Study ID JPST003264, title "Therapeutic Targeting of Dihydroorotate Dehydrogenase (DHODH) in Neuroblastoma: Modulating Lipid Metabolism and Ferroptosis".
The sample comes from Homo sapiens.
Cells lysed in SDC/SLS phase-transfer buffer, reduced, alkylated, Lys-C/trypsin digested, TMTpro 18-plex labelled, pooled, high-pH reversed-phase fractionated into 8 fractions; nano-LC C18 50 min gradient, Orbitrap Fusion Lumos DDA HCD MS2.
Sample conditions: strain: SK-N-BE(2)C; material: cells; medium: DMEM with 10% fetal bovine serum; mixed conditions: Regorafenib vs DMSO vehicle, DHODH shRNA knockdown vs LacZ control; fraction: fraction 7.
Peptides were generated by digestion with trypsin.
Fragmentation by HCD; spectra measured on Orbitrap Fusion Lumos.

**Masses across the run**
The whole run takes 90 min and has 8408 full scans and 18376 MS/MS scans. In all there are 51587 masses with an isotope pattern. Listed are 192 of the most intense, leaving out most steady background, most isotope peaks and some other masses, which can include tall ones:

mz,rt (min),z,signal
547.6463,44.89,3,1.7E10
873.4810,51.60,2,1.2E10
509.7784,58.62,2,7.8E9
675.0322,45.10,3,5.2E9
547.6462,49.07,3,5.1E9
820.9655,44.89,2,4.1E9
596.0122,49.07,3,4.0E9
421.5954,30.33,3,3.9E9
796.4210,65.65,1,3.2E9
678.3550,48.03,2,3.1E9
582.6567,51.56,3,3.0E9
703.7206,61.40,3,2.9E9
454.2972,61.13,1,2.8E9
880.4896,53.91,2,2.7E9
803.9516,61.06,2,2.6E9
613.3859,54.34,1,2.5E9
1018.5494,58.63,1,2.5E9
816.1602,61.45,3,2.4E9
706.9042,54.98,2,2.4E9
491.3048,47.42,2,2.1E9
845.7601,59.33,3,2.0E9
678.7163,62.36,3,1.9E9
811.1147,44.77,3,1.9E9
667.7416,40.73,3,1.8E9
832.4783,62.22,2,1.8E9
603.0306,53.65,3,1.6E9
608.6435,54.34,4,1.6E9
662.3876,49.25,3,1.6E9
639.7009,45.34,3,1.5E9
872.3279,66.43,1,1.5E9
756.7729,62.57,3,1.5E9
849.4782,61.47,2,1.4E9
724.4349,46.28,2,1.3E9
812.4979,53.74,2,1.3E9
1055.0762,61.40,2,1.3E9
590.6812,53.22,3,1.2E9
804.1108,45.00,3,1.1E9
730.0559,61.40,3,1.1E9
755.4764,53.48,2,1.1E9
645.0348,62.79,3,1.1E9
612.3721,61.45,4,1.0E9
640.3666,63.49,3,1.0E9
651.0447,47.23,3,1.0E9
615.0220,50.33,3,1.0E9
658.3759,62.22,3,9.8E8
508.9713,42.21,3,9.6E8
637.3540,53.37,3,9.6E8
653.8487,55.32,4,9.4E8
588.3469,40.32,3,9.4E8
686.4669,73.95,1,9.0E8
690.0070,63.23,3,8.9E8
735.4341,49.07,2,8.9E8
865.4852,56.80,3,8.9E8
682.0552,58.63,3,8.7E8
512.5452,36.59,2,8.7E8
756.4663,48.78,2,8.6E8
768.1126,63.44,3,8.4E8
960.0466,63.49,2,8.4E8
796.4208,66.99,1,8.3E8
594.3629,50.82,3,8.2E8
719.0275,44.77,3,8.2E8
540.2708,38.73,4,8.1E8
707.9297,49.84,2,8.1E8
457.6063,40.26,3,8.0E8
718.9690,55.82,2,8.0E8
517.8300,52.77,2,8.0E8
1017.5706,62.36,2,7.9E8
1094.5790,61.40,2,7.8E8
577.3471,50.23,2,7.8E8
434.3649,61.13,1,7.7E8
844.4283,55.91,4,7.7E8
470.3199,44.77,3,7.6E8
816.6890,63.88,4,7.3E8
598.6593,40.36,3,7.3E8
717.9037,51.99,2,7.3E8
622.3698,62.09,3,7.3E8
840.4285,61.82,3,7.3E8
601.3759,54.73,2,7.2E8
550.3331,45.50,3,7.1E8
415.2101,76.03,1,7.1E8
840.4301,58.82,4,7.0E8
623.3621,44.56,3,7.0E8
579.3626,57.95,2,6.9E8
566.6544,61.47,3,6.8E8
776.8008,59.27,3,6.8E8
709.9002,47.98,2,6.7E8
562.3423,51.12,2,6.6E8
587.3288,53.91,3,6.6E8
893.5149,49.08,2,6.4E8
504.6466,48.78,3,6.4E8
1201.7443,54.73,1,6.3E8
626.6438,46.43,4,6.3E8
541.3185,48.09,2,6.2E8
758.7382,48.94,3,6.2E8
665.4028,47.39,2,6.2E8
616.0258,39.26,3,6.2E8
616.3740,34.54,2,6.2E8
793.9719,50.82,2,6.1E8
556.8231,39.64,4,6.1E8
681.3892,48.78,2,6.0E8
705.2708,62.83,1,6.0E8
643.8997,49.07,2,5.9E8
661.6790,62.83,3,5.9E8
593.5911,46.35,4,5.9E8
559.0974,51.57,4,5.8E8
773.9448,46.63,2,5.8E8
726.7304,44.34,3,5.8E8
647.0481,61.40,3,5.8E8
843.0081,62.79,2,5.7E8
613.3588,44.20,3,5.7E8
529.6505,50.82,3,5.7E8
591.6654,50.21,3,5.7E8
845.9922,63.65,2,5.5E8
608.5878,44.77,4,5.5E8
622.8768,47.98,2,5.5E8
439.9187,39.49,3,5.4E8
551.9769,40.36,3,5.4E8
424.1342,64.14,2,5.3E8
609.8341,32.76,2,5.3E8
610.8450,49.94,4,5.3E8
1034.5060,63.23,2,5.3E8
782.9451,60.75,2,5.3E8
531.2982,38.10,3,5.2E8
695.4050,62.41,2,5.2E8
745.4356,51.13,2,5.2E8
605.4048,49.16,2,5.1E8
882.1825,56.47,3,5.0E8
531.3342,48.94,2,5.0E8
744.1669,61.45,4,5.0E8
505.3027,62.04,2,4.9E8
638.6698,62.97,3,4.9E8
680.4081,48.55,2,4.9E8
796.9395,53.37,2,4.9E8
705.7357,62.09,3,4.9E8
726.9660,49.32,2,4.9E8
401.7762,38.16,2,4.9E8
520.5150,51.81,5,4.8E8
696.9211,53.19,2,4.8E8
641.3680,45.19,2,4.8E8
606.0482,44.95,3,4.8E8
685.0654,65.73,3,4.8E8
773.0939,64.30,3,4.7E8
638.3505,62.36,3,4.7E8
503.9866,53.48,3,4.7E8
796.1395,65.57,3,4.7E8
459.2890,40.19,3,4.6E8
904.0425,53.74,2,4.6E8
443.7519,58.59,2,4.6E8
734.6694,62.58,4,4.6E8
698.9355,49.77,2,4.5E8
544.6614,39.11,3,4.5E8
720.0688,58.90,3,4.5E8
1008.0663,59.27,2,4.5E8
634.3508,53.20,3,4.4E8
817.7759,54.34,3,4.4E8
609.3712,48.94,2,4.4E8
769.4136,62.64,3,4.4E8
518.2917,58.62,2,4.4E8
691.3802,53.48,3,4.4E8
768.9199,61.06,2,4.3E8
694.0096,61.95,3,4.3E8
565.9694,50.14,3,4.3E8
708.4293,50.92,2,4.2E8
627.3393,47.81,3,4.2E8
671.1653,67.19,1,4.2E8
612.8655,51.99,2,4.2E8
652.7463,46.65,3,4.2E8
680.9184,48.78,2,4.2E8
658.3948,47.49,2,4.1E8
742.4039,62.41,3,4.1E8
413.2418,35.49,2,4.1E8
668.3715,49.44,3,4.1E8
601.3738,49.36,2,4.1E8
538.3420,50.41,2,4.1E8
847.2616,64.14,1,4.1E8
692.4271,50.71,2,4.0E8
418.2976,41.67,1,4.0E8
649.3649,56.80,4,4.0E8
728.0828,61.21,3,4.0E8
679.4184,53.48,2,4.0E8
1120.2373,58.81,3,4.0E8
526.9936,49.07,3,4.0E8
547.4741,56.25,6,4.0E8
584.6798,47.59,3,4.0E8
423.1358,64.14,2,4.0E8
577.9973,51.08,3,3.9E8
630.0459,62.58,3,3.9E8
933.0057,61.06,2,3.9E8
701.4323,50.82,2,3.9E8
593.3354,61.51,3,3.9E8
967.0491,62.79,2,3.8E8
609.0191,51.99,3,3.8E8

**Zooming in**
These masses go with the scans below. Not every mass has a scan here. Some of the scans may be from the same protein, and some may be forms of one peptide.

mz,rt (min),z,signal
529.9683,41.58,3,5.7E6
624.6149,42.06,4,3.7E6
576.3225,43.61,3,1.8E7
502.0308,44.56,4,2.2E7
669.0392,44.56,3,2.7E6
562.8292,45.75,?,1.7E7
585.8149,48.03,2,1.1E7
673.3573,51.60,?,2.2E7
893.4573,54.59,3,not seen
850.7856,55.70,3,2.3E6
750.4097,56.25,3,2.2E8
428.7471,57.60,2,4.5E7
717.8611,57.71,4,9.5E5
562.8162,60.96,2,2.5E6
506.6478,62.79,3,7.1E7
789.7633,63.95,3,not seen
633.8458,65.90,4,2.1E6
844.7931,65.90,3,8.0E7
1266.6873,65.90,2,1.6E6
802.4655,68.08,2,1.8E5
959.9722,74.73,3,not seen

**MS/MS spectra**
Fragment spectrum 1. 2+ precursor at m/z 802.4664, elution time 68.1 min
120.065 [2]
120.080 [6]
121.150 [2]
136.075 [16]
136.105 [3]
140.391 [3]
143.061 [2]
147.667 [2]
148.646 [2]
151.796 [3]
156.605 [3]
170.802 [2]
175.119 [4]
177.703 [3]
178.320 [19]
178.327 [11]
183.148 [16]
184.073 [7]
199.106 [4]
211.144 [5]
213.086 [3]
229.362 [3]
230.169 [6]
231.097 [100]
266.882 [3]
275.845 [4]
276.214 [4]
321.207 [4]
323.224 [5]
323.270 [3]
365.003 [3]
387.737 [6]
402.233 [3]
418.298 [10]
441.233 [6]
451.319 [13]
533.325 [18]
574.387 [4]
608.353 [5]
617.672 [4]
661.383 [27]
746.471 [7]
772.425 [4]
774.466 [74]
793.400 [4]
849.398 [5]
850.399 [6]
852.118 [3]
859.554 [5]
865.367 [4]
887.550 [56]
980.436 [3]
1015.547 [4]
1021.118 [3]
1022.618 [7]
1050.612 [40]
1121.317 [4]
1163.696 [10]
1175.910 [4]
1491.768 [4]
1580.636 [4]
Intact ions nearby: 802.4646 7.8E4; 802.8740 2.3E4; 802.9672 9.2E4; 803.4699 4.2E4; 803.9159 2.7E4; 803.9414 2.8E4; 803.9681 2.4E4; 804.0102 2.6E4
Leading candidate: (tmtpro)-LDQLIYIPLPD (99%)
Protein: Transitional endoplasmic reticulum ATPase (VCP, P55072)
Fragment assignments:
ion	m/z
imm Y	136.08
int(IP-28)	183.15
int(IP)	211.14
y2-18	213.09
y2	231.10
b1	418.30
y4	441.23
b2	533.33
b3	661.38
a4	746.47
b4	774.47
a5	859.55
b5	887.55
a6	1022.62
b6	1050.61
b7	1163.70

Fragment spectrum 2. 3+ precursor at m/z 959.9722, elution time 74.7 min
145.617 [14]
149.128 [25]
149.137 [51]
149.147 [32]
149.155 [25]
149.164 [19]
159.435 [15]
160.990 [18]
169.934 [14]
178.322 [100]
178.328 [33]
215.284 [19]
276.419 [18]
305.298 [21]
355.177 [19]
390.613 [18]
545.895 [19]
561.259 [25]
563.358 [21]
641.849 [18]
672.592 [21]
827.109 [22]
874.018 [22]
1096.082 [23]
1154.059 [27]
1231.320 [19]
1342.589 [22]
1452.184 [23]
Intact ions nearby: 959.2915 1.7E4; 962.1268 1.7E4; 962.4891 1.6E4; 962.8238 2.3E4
Leading candidate: no reliable match

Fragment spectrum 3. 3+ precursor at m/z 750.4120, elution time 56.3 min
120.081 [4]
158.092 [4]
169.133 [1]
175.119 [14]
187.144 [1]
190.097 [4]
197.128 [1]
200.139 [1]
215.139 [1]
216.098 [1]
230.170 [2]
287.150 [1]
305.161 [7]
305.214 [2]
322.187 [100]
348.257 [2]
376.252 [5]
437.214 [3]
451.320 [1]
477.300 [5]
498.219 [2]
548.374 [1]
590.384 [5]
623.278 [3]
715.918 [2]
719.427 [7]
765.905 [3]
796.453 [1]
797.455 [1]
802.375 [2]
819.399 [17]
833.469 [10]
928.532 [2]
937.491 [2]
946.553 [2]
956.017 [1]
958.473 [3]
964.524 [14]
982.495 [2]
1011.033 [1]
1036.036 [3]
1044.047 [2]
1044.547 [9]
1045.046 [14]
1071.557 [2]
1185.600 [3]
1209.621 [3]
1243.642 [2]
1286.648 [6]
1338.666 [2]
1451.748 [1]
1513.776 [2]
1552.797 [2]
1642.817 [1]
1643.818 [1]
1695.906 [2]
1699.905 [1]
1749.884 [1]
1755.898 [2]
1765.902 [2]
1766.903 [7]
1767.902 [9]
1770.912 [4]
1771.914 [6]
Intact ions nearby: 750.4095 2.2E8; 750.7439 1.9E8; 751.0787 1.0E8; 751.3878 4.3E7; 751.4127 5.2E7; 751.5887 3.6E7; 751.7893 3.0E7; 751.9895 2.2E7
Leading candidate: (tmtpro)-ATLENITNLRPVGEDFR (99%)
Protein: CXXC motif containing zinc binding protein (CZIB, Q9NWV4)
Fragment assignments:
ion	m/z
imm F	120.08
y1-17	158.09
int(PV-28)	169.13
y1	175.12
int(TL-28)	187.14
int(PV)	197.13
int(TL)	215.14
int(TN)	216.10
y2-17	305.16
intact tag	305.21
y2	322.19
a1	348.26
b1	376.25
y3	437.21
b2	477.30
int(PVGED)	498.22
b3	590.38
y5	623.28
b10^2	715.92
b4	719.43
y13^2	765.91
y7-17	802.38
y7	819.40
b5	833.47
y16^2	937.49
b6	946.55
b15-17^2	956.02
y8-17	958.47
b15^2	964.52
y9-17	1071.56
y10-17	1185.60
y11-17	1286.65
y13-17	1513.78
y14-17	1642.82
y14-17 M+1	1643.82
y15-17	1755.90

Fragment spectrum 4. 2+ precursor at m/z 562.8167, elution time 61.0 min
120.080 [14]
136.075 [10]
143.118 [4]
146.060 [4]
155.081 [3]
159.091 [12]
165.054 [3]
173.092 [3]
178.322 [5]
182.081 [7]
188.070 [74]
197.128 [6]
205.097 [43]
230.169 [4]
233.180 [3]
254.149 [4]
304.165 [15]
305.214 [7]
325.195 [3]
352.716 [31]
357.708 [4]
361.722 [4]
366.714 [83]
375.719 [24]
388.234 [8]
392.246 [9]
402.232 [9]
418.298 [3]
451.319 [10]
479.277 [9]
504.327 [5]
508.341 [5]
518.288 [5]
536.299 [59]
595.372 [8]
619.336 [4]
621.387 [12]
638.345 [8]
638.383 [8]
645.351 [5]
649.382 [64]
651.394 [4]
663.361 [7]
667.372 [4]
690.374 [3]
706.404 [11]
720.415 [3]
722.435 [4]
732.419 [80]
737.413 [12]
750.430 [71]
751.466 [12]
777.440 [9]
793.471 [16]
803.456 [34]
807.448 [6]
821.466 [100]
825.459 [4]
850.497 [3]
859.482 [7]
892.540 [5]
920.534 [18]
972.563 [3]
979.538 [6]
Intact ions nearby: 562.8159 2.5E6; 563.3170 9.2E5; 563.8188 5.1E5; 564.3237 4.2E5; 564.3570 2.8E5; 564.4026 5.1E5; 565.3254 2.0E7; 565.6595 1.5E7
Leading candidate: (tmtpro)-SSGLTAVW (99%)
Protein: Coatomer subunit alpha (COPA, P53621)
Fragment assignments:
ion	m/z
int(TA-18)	155.08
imm W	159.09
int(TA)	173.09
y1	205.10
y2	304.17
intact tag	305.21
b1	392.25
b2	479.28
b3-18	518.29
b3	536.30
a4	621.39
b4	649.38
a5	722.44
b5-18	732.42
b5	750.43
a6	793.47
b6-18	803.46
b6	821.47
a7	892.54
b7	920.53

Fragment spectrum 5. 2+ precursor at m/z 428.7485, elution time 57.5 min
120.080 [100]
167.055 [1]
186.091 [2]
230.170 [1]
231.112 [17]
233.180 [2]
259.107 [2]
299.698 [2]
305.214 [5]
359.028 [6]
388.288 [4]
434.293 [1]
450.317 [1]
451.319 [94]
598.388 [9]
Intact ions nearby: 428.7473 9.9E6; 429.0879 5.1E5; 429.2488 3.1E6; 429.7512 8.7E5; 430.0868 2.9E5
Leading candidate: unknown

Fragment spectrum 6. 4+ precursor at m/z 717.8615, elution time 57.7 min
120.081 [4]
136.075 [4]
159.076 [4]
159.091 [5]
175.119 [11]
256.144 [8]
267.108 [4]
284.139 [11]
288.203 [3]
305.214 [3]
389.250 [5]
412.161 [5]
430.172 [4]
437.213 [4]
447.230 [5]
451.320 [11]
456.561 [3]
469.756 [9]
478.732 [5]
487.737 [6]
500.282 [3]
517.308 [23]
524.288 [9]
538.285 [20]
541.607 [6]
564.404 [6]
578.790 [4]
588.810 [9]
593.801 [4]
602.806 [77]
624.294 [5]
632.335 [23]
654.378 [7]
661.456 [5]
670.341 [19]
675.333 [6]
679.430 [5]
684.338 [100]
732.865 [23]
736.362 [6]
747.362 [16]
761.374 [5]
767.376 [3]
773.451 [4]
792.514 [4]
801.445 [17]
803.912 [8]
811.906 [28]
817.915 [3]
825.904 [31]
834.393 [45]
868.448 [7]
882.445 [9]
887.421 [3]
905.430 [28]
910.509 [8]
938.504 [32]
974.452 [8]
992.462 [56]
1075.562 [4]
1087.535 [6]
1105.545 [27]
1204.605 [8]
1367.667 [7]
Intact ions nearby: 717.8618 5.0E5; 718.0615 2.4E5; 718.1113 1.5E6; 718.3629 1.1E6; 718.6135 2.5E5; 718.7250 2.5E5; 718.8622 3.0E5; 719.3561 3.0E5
Leading candidate: (tmtpro)-TTFFHHEYPWILSASDDQTIR (99%)
Protein: Coatomer subunit alpha (COPA, P53621)
Fragment assignments:
ion	m/z
imm F	120.08
imm Y	136.08
int(SA)	159.08
imm W	159.09
y1	175.12
int(PW-28)	256.14
int(HE)	267.11
int(PW)	284.14
y2	288.20
intact tag	305.21
y3	389.25
int(HEY-18)	412.16
int(HEY)	430.17
b8^3	456.56
b5^2	469.76
y4-17	500.28
y4	517.31
b6^2	538.29
b7-18^2	593.80
b7^2	602.81
y5	632.34
b3	654.38
b8-18^2	675.33
b8^2	684.34
b9^2	732.87
y6	747.36
a4	773.45
b4	801.45
b10^2	825.90
y7	834.39
b11^2	882.45
y8-18	887.42
y8	905.43
a5	910.51
b5	938.50
y9-18	974.45
y9	992.46
b6	1075.56
y10-18	1087.54
y10	1105.55
b7	1204.61
b8	1367.67

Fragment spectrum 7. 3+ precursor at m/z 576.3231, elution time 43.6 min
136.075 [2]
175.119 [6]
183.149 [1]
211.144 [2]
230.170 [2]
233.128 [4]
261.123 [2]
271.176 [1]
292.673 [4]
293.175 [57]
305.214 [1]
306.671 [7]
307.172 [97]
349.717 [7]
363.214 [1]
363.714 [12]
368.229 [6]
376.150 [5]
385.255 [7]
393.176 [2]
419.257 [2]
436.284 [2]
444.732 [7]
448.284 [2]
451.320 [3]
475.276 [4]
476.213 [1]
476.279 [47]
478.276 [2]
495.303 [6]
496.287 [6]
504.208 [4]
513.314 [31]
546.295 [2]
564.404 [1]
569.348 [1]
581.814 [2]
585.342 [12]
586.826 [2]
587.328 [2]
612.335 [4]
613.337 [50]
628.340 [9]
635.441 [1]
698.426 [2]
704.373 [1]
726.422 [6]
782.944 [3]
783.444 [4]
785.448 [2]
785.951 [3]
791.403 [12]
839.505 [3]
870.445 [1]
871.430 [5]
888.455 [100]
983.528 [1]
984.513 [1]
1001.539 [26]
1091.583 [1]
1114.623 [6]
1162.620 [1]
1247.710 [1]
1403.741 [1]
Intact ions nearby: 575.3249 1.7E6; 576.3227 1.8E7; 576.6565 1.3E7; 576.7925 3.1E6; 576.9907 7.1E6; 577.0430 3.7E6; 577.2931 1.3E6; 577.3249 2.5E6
Leading candidate: (tmtpro)-GGGHILPYDQPLR (99%)
Protein: Probable serine carboxypeptidase CPVL (CPVL, Q9H3G5)
Fragment assignments:
ion	m/z
imm Y	136.08
y1	175.12
int(LP-28)	183.15
int(LP)	211.14
int(PY-28)	233.13
int(PY)	261.12
y2-17	271.18
intact tag	305.21
b4^2	307.17
b5^2	363.71
y3-17	368.23
int(PYD)	376.15
y3	385.26
b2	419.26
y7^2	444.73
a3	448.28
b3	476.28
y4-18	495.30
y4-17	496.29
int(PYDQ)	504.21
y4	513.31
a4	585.34
b4	613.34
y5	628.34
a5	698.43
b5	726.42
y6	791.40
b6	839.51
y7-18	870.45
y7-17	871.43
y7	888.46
y8-18	983.53
y8-17	984.51
y8	1001.54
y9	1114.62

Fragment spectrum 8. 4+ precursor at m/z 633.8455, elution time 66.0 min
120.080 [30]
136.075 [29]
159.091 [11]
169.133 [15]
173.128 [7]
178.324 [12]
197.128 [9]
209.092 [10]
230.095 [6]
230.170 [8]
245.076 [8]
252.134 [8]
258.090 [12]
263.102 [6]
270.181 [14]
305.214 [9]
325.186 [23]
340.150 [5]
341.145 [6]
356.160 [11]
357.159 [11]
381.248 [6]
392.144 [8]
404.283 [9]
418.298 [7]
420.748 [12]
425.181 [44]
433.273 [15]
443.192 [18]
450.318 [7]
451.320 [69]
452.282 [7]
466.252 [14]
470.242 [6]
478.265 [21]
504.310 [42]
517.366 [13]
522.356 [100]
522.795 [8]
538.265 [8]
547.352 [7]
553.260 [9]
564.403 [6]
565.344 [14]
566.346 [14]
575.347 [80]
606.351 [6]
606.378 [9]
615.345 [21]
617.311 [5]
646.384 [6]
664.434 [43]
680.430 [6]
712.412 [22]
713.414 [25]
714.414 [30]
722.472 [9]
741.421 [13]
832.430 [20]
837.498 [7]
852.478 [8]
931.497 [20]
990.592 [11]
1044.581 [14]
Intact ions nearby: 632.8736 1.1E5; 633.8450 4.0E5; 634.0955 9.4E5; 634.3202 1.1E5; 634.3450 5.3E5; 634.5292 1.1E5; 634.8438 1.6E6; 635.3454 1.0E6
Leading candidate: (tmtpro)-QAAPC(cam)VLFFDELDSIAK(tmtpro) (99%)
Protein: Transitional endoplasmic reticulum ATPase (VCP, P55072)
Fragment assignments:
ion	m/z
imm F	120.08
intact tag	305.21
int(PC(cam)V)	357.16
int(FDE)	392.14
b1	433.27
y1	451.32
int(PC(cam)VL)	470.24
b2	504.31
y2	522.36
a3	547.35
b3	575.35
int(PC(cam)VLF)	617.31
y4	722.47
b5	832.43
y5	837.50
b6	931.50
b7	1044.58

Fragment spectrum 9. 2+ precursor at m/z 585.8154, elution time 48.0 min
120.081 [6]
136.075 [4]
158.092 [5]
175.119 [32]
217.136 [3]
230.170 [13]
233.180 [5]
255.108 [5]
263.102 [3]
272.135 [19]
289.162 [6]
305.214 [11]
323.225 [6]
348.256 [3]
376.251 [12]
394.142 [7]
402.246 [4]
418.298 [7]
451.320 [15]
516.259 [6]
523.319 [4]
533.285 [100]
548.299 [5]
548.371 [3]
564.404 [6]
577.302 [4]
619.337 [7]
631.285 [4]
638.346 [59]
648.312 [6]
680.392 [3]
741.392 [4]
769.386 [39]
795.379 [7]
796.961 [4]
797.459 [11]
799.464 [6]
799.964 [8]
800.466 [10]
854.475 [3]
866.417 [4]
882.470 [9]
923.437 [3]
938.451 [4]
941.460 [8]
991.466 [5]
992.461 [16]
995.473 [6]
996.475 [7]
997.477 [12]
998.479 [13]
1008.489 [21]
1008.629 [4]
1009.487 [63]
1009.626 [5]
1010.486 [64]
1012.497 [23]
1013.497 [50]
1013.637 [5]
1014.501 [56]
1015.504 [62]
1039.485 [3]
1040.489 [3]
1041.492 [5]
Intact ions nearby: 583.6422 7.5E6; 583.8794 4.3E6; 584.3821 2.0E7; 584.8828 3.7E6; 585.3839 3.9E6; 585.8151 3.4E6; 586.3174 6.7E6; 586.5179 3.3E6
Leading candidate: (tmtpro)-AFDMINR (99%)
Protein: Probable serine carboxypeptidase CPVL (CPVL, Q9H3G5)
Fragment assignments:
ion	m/z
imm F	120.08
y1-17	158.09
y1	175.12
y2-17	272.14
y2	289.16
intact tag	305.21
a1	348.26
b1	376.25
int(FDM)	394.14
y3	402.25
y4-17	516.26
b2	523.32
y4	533.29
p-17^2	577.30
y5-17	631.29
b3	638.35
y5	648.31
a4	741.39
b4	769.39
y6	795.38
a5	854.48
b5	882.47

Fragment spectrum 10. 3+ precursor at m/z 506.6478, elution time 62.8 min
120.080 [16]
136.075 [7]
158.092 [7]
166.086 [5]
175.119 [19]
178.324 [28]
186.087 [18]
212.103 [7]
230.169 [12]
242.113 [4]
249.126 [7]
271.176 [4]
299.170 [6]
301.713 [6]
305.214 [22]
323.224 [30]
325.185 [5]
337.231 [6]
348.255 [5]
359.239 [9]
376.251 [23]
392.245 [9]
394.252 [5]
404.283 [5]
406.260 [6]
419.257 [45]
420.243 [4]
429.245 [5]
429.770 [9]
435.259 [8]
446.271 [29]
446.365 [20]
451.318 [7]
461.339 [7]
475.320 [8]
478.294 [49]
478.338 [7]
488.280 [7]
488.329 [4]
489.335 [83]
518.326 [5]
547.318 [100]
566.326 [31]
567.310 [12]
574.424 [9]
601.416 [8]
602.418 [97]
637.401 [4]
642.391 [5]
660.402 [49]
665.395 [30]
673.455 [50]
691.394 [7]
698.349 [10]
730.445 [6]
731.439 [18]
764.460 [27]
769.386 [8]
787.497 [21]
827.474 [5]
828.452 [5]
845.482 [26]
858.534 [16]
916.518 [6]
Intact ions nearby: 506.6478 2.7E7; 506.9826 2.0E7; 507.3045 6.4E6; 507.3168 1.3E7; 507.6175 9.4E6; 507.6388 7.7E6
Leading candidate: (tmtpro)-ALLANALTSALR (99%)
Protein: Transmembrane protein 33 (TMEM33, P57088)
Fragment assignments:
ion	m/z
y1-17	158.09
y1	175.12
int(AN)	186.09
y2-17	271.18
int(LAN)	299.17
intact tag	305.21
a1	348.26
y3	359.24
b1	376.25
y4-17	429.25
y4	446.27
a2	461.34
b2	489.34
y5	547.32
a3	574.42
b3	602.42
y6-18	642.39
y6	660.40
b4	673.46
y7	731.44
b5	787.50
y8-18	827.47
y8-17	828.45
y8	845.48
b6	858.53
y9	916.52

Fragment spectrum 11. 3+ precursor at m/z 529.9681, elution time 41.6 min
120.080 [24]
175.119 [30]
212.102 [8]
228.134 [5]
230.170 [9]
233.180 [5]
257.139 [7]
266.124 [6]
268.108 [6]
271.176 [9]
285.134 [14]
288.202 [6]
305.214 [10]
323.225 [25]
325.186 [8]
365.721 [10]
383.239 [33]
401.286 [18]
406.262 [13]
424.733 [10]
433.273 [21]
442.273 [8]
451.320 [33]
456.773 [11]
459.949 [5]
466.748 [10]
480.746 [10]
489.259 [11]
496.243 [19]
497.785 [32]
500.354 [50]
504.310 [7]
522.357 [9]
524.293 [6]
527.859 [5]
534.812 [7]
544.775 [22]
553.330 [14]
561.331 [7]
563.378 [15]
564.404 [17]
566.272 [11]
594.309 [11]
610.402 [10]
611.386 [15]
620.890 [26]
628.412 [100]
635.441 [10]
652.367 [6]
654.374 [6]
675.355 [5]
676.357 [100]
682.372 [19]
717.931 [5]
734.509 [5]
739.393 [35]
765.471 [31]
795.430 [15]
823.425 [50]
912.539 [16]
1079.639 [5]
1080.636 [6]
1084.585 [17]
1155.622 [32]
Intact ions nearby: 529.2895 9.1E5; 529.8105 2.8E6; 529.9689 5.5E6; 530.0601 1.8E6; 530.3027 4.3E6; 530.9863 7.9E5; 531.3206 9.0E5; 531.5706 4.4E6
Leading candidate: (tmtpro)-QAGDFHQVIIR (99%)
Protein: Probable serine carboxypeptidase CPVL (CPVL, Q9H3G5)
Fragment assignments:
ion	m/z
imm F	120.08
y1	175.12
int(QV)	228.13
int(FH-28)	257.14
int(HQ)	266.12
y2-17	271.18
int(FH)	285.13
y2	288.20
intact tag	305.21
y6^2	383.24
y3	401.29
b1	433.27
y7^2	456.77
b6^2	480.75
y4	500.35
b2	504.31
p-17^3	524.29
b7^2	544.78
b3	561.33
b8^2	594.31
y5-17	611.39
y5	628.41
b4	676.36
y6	765.47
a5	795.43
b5	823.43
y7	912.54
y9	1084.59
y10	1155.62

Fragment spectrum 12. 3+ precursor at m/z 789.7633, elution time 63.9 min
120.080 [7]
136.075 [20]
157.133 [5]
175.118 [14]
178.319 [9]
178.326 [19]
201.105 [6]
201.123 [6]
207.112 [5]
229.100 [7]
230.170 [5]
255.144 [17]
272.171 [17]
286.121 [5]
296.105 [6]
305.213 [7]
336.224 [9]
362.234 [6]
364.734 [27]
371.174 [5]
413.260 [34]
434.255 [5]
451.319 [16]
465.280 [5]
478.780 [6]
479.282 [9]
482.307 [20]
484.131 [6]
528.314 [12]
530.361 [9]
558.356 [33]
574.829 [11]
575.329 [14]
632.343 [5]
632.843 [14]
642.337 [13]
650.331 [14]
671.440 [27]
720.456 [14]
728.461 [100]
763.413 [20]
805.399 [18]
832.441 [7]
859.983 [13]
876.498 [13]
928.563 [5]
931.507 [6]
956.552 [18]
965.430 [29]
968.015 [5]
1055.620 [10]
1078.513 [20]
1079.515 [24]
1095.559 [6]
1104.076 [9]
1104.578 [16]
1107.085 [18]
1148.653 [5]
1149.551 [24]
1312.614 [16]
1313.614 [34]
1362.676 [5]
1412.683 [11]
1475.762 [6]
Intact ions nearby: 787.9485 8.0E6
Leading candidate: (tmtpro)-ETDLLLDDSLVSIFGNRR (90%)
Protein: Peroxiredoxin-5, mitochondrial (PRDX5, P30044)
Fragment assignments:
ion	m/z
imm F	120.08
y1	175.12
intact tag	305.21
b1	434.26
y10^2	574.83
y10^2 M+1	575.33
y11^2	632.34
b3	650.33
b4	763.41
y7-17	832.44
b5	876.50
y8-17	931.51
y10	1148.65

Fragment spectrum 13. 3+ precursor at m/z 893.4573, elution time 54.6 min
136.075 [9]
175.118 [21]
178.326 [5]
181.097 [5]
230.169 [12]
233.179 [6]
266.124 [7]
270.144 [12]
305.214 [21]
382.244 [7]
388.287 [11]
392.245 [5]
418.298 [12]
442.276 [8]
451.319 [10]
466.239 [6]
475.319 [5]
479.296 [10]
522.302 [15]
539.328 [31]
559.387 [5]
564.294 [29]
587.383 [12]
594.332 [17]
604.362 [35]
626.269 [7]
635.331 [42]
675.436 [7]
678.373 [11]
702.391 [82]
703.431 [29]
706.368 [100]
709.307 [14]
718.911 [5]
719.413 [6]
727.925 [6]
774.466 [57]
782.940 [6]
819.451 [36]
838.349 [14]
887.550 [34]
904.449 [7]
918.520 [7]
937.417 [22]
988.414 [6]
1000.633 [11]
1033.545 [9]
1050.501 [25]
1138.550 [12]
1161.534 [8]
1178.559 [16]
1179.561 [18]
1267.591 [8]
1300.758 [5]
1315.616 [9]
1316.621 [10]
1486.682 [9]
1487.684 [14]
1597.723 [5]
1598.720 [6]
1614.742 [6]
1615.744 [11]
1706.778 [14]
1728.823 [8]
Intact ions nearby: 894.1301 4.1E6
Leading candidate: (tmtpro)-LGEVALLQGNHQIVEM(ox)C(cam)YQR (99%)
Protein: Coatomer subunit alpha (COPA, P53621)
Fragment assignments:
ion	m/z
imm Y	136.08
y1	175.12
intact tag	305.21
b1	418.30
y3	466.24
b2	475.32
b3	604.36
y4	626.27
a4	675.44
b4	703.43
y5-64	709.31
b11^2	718.91
b11^2 M+1	719.41
b5	774.47
b12^2	782.94
y6-64	838.35
b6	887.55
y7-64	937.42
b7	1000.63
y8-64	1050.50
y9-64	1178.56
y9-64 M+1	1179.56
y10-64	1315.62
y10-64 M+1	1316.62
y12-64	1486.68
y12-64 M+1	1487.68
y13-64	1614.74

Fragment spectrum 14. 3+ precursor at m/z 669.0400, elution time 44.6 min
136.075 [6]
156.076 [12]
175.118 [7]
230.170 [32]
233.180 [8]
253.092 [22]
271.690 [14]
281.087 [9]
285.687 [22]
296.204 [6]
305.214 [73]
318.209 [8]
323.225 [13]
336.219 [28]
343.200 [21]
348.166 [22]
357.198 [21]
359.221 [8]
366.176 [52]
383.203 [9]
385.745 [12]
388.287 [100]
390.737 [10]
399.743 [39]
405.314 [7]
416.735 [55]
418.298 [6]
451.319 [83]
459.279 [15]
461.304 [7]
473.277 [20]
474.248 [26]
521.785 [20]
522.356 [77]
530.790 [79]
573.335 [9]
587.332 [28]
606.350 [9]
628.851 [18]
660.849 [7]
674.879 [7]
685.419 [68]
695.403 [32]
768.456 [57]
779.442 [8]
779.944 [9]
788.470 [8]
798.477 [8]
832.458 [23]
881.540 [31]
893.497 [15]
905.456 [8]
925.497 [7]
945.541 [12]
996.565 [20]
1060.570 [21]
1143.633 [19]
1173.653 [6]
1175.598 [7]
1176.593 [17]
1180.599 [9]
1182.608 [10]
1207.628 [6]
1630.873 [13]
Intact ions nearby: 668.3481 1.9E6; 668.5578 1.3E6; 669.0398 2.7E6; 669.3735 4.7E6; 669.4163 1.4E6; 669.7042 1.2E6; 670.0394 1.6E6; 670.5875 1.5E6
Leading candidate: LDHK(tmtpro)FDLM(ox)YAK(tmtpro) (99%)
Protein: Tubulin alpha-1A chain (TUBA1A, Q71U36) (or a close relative)
Fragment assignments:
ion	m/z
imm Y	136.08
int(DH)	253.09
intact tag	305.21
b3-18	348.17
b3	366.18
b4-18^2	390.74
b4^2	399.74
y4^2	416.74
y1	451.32
b5^2	473.28
b6-18^2	521.79
y2	522.36
b6^2	530.79
b7^2	587.33
b8^2	660.85
y3	685.42
int(K(tmtpro)FD)	695.40
y4-64	768.46
b4	798.48
y4	832.46
y5-64	881.54
b5	945.54
y6-64	996.57
b6	1060.57
y7-64	1143.63
b7	1173.65
y7	1207.63

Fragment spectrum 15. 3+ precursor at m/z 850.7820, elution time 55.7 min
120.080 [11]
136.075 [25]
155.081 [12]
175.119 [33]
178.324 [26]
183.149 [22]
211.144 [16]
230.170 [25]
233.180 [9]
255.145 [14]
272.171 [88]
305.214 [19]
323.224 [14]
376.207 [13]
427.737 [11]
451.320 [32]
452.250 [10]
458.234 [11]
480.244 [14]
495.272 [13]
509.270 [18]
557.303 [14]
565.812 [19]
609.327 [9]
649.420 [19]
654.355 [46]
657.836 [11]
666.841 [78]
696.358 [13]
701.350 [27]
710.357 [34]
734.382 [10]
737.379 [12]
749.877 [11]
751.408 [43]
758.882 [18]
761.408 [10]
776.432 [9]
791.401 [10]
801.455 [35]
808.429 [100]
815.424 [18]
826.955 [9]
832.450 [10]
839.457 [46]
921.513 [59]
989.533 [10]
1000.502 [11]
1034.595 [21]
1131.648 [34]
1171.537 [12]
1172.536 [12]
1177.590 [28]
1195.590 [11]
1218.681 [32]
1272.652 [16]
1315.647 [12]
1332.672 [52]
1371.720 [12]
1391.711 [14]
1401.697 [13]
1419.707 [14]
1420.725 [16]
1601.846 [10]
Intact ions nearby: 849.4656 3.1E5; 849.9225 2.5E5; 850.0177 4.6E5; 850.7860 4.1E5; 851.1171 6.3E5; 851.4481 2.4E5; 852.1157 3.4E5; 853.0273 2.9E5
Leading candidate: (tmtpro)-RETYYLSDSPLLGPPVGEPR (90%)
Protein: G2 and S phase-expressed protein 1 (GTSE1, Q9NYZ3)
Fragment assignments:
ion	m/z
imm Y	136.08
int(GP)	155.08
y1	175.12
int(PL-28)	183.15
int(PL)	211.14
y2-17	255.15
y2	272.17
intact tag	305.21
y7^2	376.21
b4^2	427.74
y9-18^2	452.25
y4	458.23
int(PPVGE)	480.24
b5^2	509.27
y5	557.30
b6^2	565.81
b7^2	609.33
y6	654.36
b8-18^2	657.84
b8^2	666.84
b9-18^2	701.35
b9^2	710.36
y7-17	734.38
b10-18^2	749.88
y7	751.41
b10^2	758.88
y8-17	791.40
y8	808.43
b11^2	815.42
y9	921.51
b5-17	1000.50
y10	1034.60
y11	1131.65
y12	1218.68
b8-17	1315.65
b8	1332.67
a9	1391.71
b9-18	1401.70
b9	1419.71

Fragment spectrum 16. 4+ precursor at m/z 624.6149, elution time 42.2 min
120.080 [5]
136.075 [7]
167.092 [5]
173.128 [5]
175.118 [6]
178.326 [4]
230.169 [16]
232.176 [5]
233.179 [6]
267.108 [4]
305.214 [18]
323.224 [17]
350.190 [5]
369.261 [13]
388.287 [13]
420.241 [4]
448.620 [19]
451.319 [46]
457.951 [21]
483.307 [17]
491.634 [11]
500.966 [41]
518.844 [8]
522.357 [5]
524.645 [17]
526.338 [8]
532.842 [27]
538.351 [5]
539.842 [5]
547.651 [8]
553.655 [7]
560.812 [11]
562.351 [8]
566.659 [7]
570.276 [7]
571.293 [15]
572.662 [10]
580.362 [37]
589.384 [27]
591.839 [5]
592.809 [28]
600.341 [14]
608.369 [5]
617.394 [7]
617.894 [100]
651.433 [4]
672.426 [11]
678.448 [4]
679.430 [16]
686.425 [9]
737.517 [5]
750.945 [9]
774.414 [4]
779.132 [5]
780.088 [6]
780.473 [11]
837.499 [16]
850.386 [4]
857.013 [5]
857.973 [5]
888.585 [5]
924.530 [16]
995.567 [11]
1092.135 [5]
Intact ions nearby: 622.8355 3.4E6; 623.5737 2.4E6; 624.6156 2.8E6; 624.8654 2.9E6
Leading candidate: (tmtpro)-K(tmtpro)PMVLGHEASGTVEK(tmtpro) (99%)
Protein: Sorbitol dehydrogenase (SORD, Q00796)
Fragment assignments:
ion	m/z
int(HE)	267.11
intact tag	305.21
b1^2	369.26
y1	451.32
b7^3	457.95
b3^2	483.31
b8^3	500.97
b9^3	524.65
b4^2	532.84
b10^3	553.66
y2-18	562.35
b11^3	572.66
y2	580.36
b5^2	589.38
b6^2	617.89
y3	679.43
b7^2	686.43
b1	737.52
b8^2	750.95
y4	780.47
y5	837.50
y6	924.53
y7	995.57

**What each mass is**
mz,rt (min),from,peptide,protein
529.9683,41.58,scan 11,(tmtpro)-QAGDFHQVIIR,CPVL
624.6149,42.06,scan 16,(tmtpro)-K(tmtpro)PMVLGHEASGTVEK(tmtpro),SORD
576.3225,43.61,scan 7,(tmtpro)-GGGHILPYDQPLR,CPVL
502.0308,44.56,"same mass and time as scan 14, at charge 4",LDHK(tmtpro)FDLM(ox)YAK(tmtpro),TUBA1A (or a close relative)
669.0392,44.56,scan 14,LDHK(tmtpro)FDLM(ox)YAK(tmtpro),TUBA1A (or a close relative)
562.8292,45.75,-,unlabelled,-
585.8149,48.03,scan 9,(tmtpro)-AFDMINR,CPVL
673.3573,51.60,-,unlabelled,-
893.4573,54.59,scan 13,(tmtpro)-LGEVALLQGNHQIVEM(ox)C(cam)YQR,COPA
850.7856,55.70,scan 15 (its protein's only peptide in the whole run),(tmtpro)-RETYYLSDSPLLGPPVGEPR,GTSE1 (rests on one peptide)
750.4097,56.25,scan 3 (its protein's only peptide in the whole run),(tmtpro)-ATLENITNLRPVGEDFR,CZIB (rests on one peptide)
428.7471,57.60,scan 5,unlabelled,-
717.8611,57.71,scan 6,(tmtpro)-TTFFHHEYPWILSASDDQTIR,COPA
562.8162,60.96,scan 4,(tmtpro)-SSGLTAVW,COPA
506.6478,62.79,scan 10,(tmtpro)-ALLANALTSALR,TMEM33
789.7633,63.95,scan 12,(tmtpro)-ETDLLLDDSLVSIFGNRR,PRDX5
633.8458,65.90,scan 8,(tmtpro)-QAAPC(cam)VLFFDELDSIAK(tmtpro),VCP
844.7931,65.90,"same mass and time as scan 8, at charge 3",(tmtpro)-QAAPC(cam)VLFFDELDSIAK(tmtpro),VCP
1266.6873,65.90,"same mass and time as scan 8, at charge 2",(tmtpro)-QAAPC(cam)VLFFDELDSIAK(tmtpro),VCP
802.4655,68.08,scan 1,(tmtpro)-LDQLIYIPLPD,VCP
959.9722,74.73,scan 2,unlabelled,-

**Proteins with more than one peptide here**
- Scans 1 and 8: 2 peptides of Transitional endoplasmic reticulum ATPase (VCP, P55072). These scans cover residues 568-584 and 639-649 of its 806 residues.
- Scans 4, 6 and 13: 3 peptides of Coatomer subunit alpha (COPA, P53621). These scans cover residues 98-118, 413-420 and 677-696 of its 1224 residues.
- Scans 7, 9 and 11: 3 peptides of Probable serine carboxypeptidase CPVL (CPVL, Q9H3G5). These scans cover residues 434-464 of its 476 residues.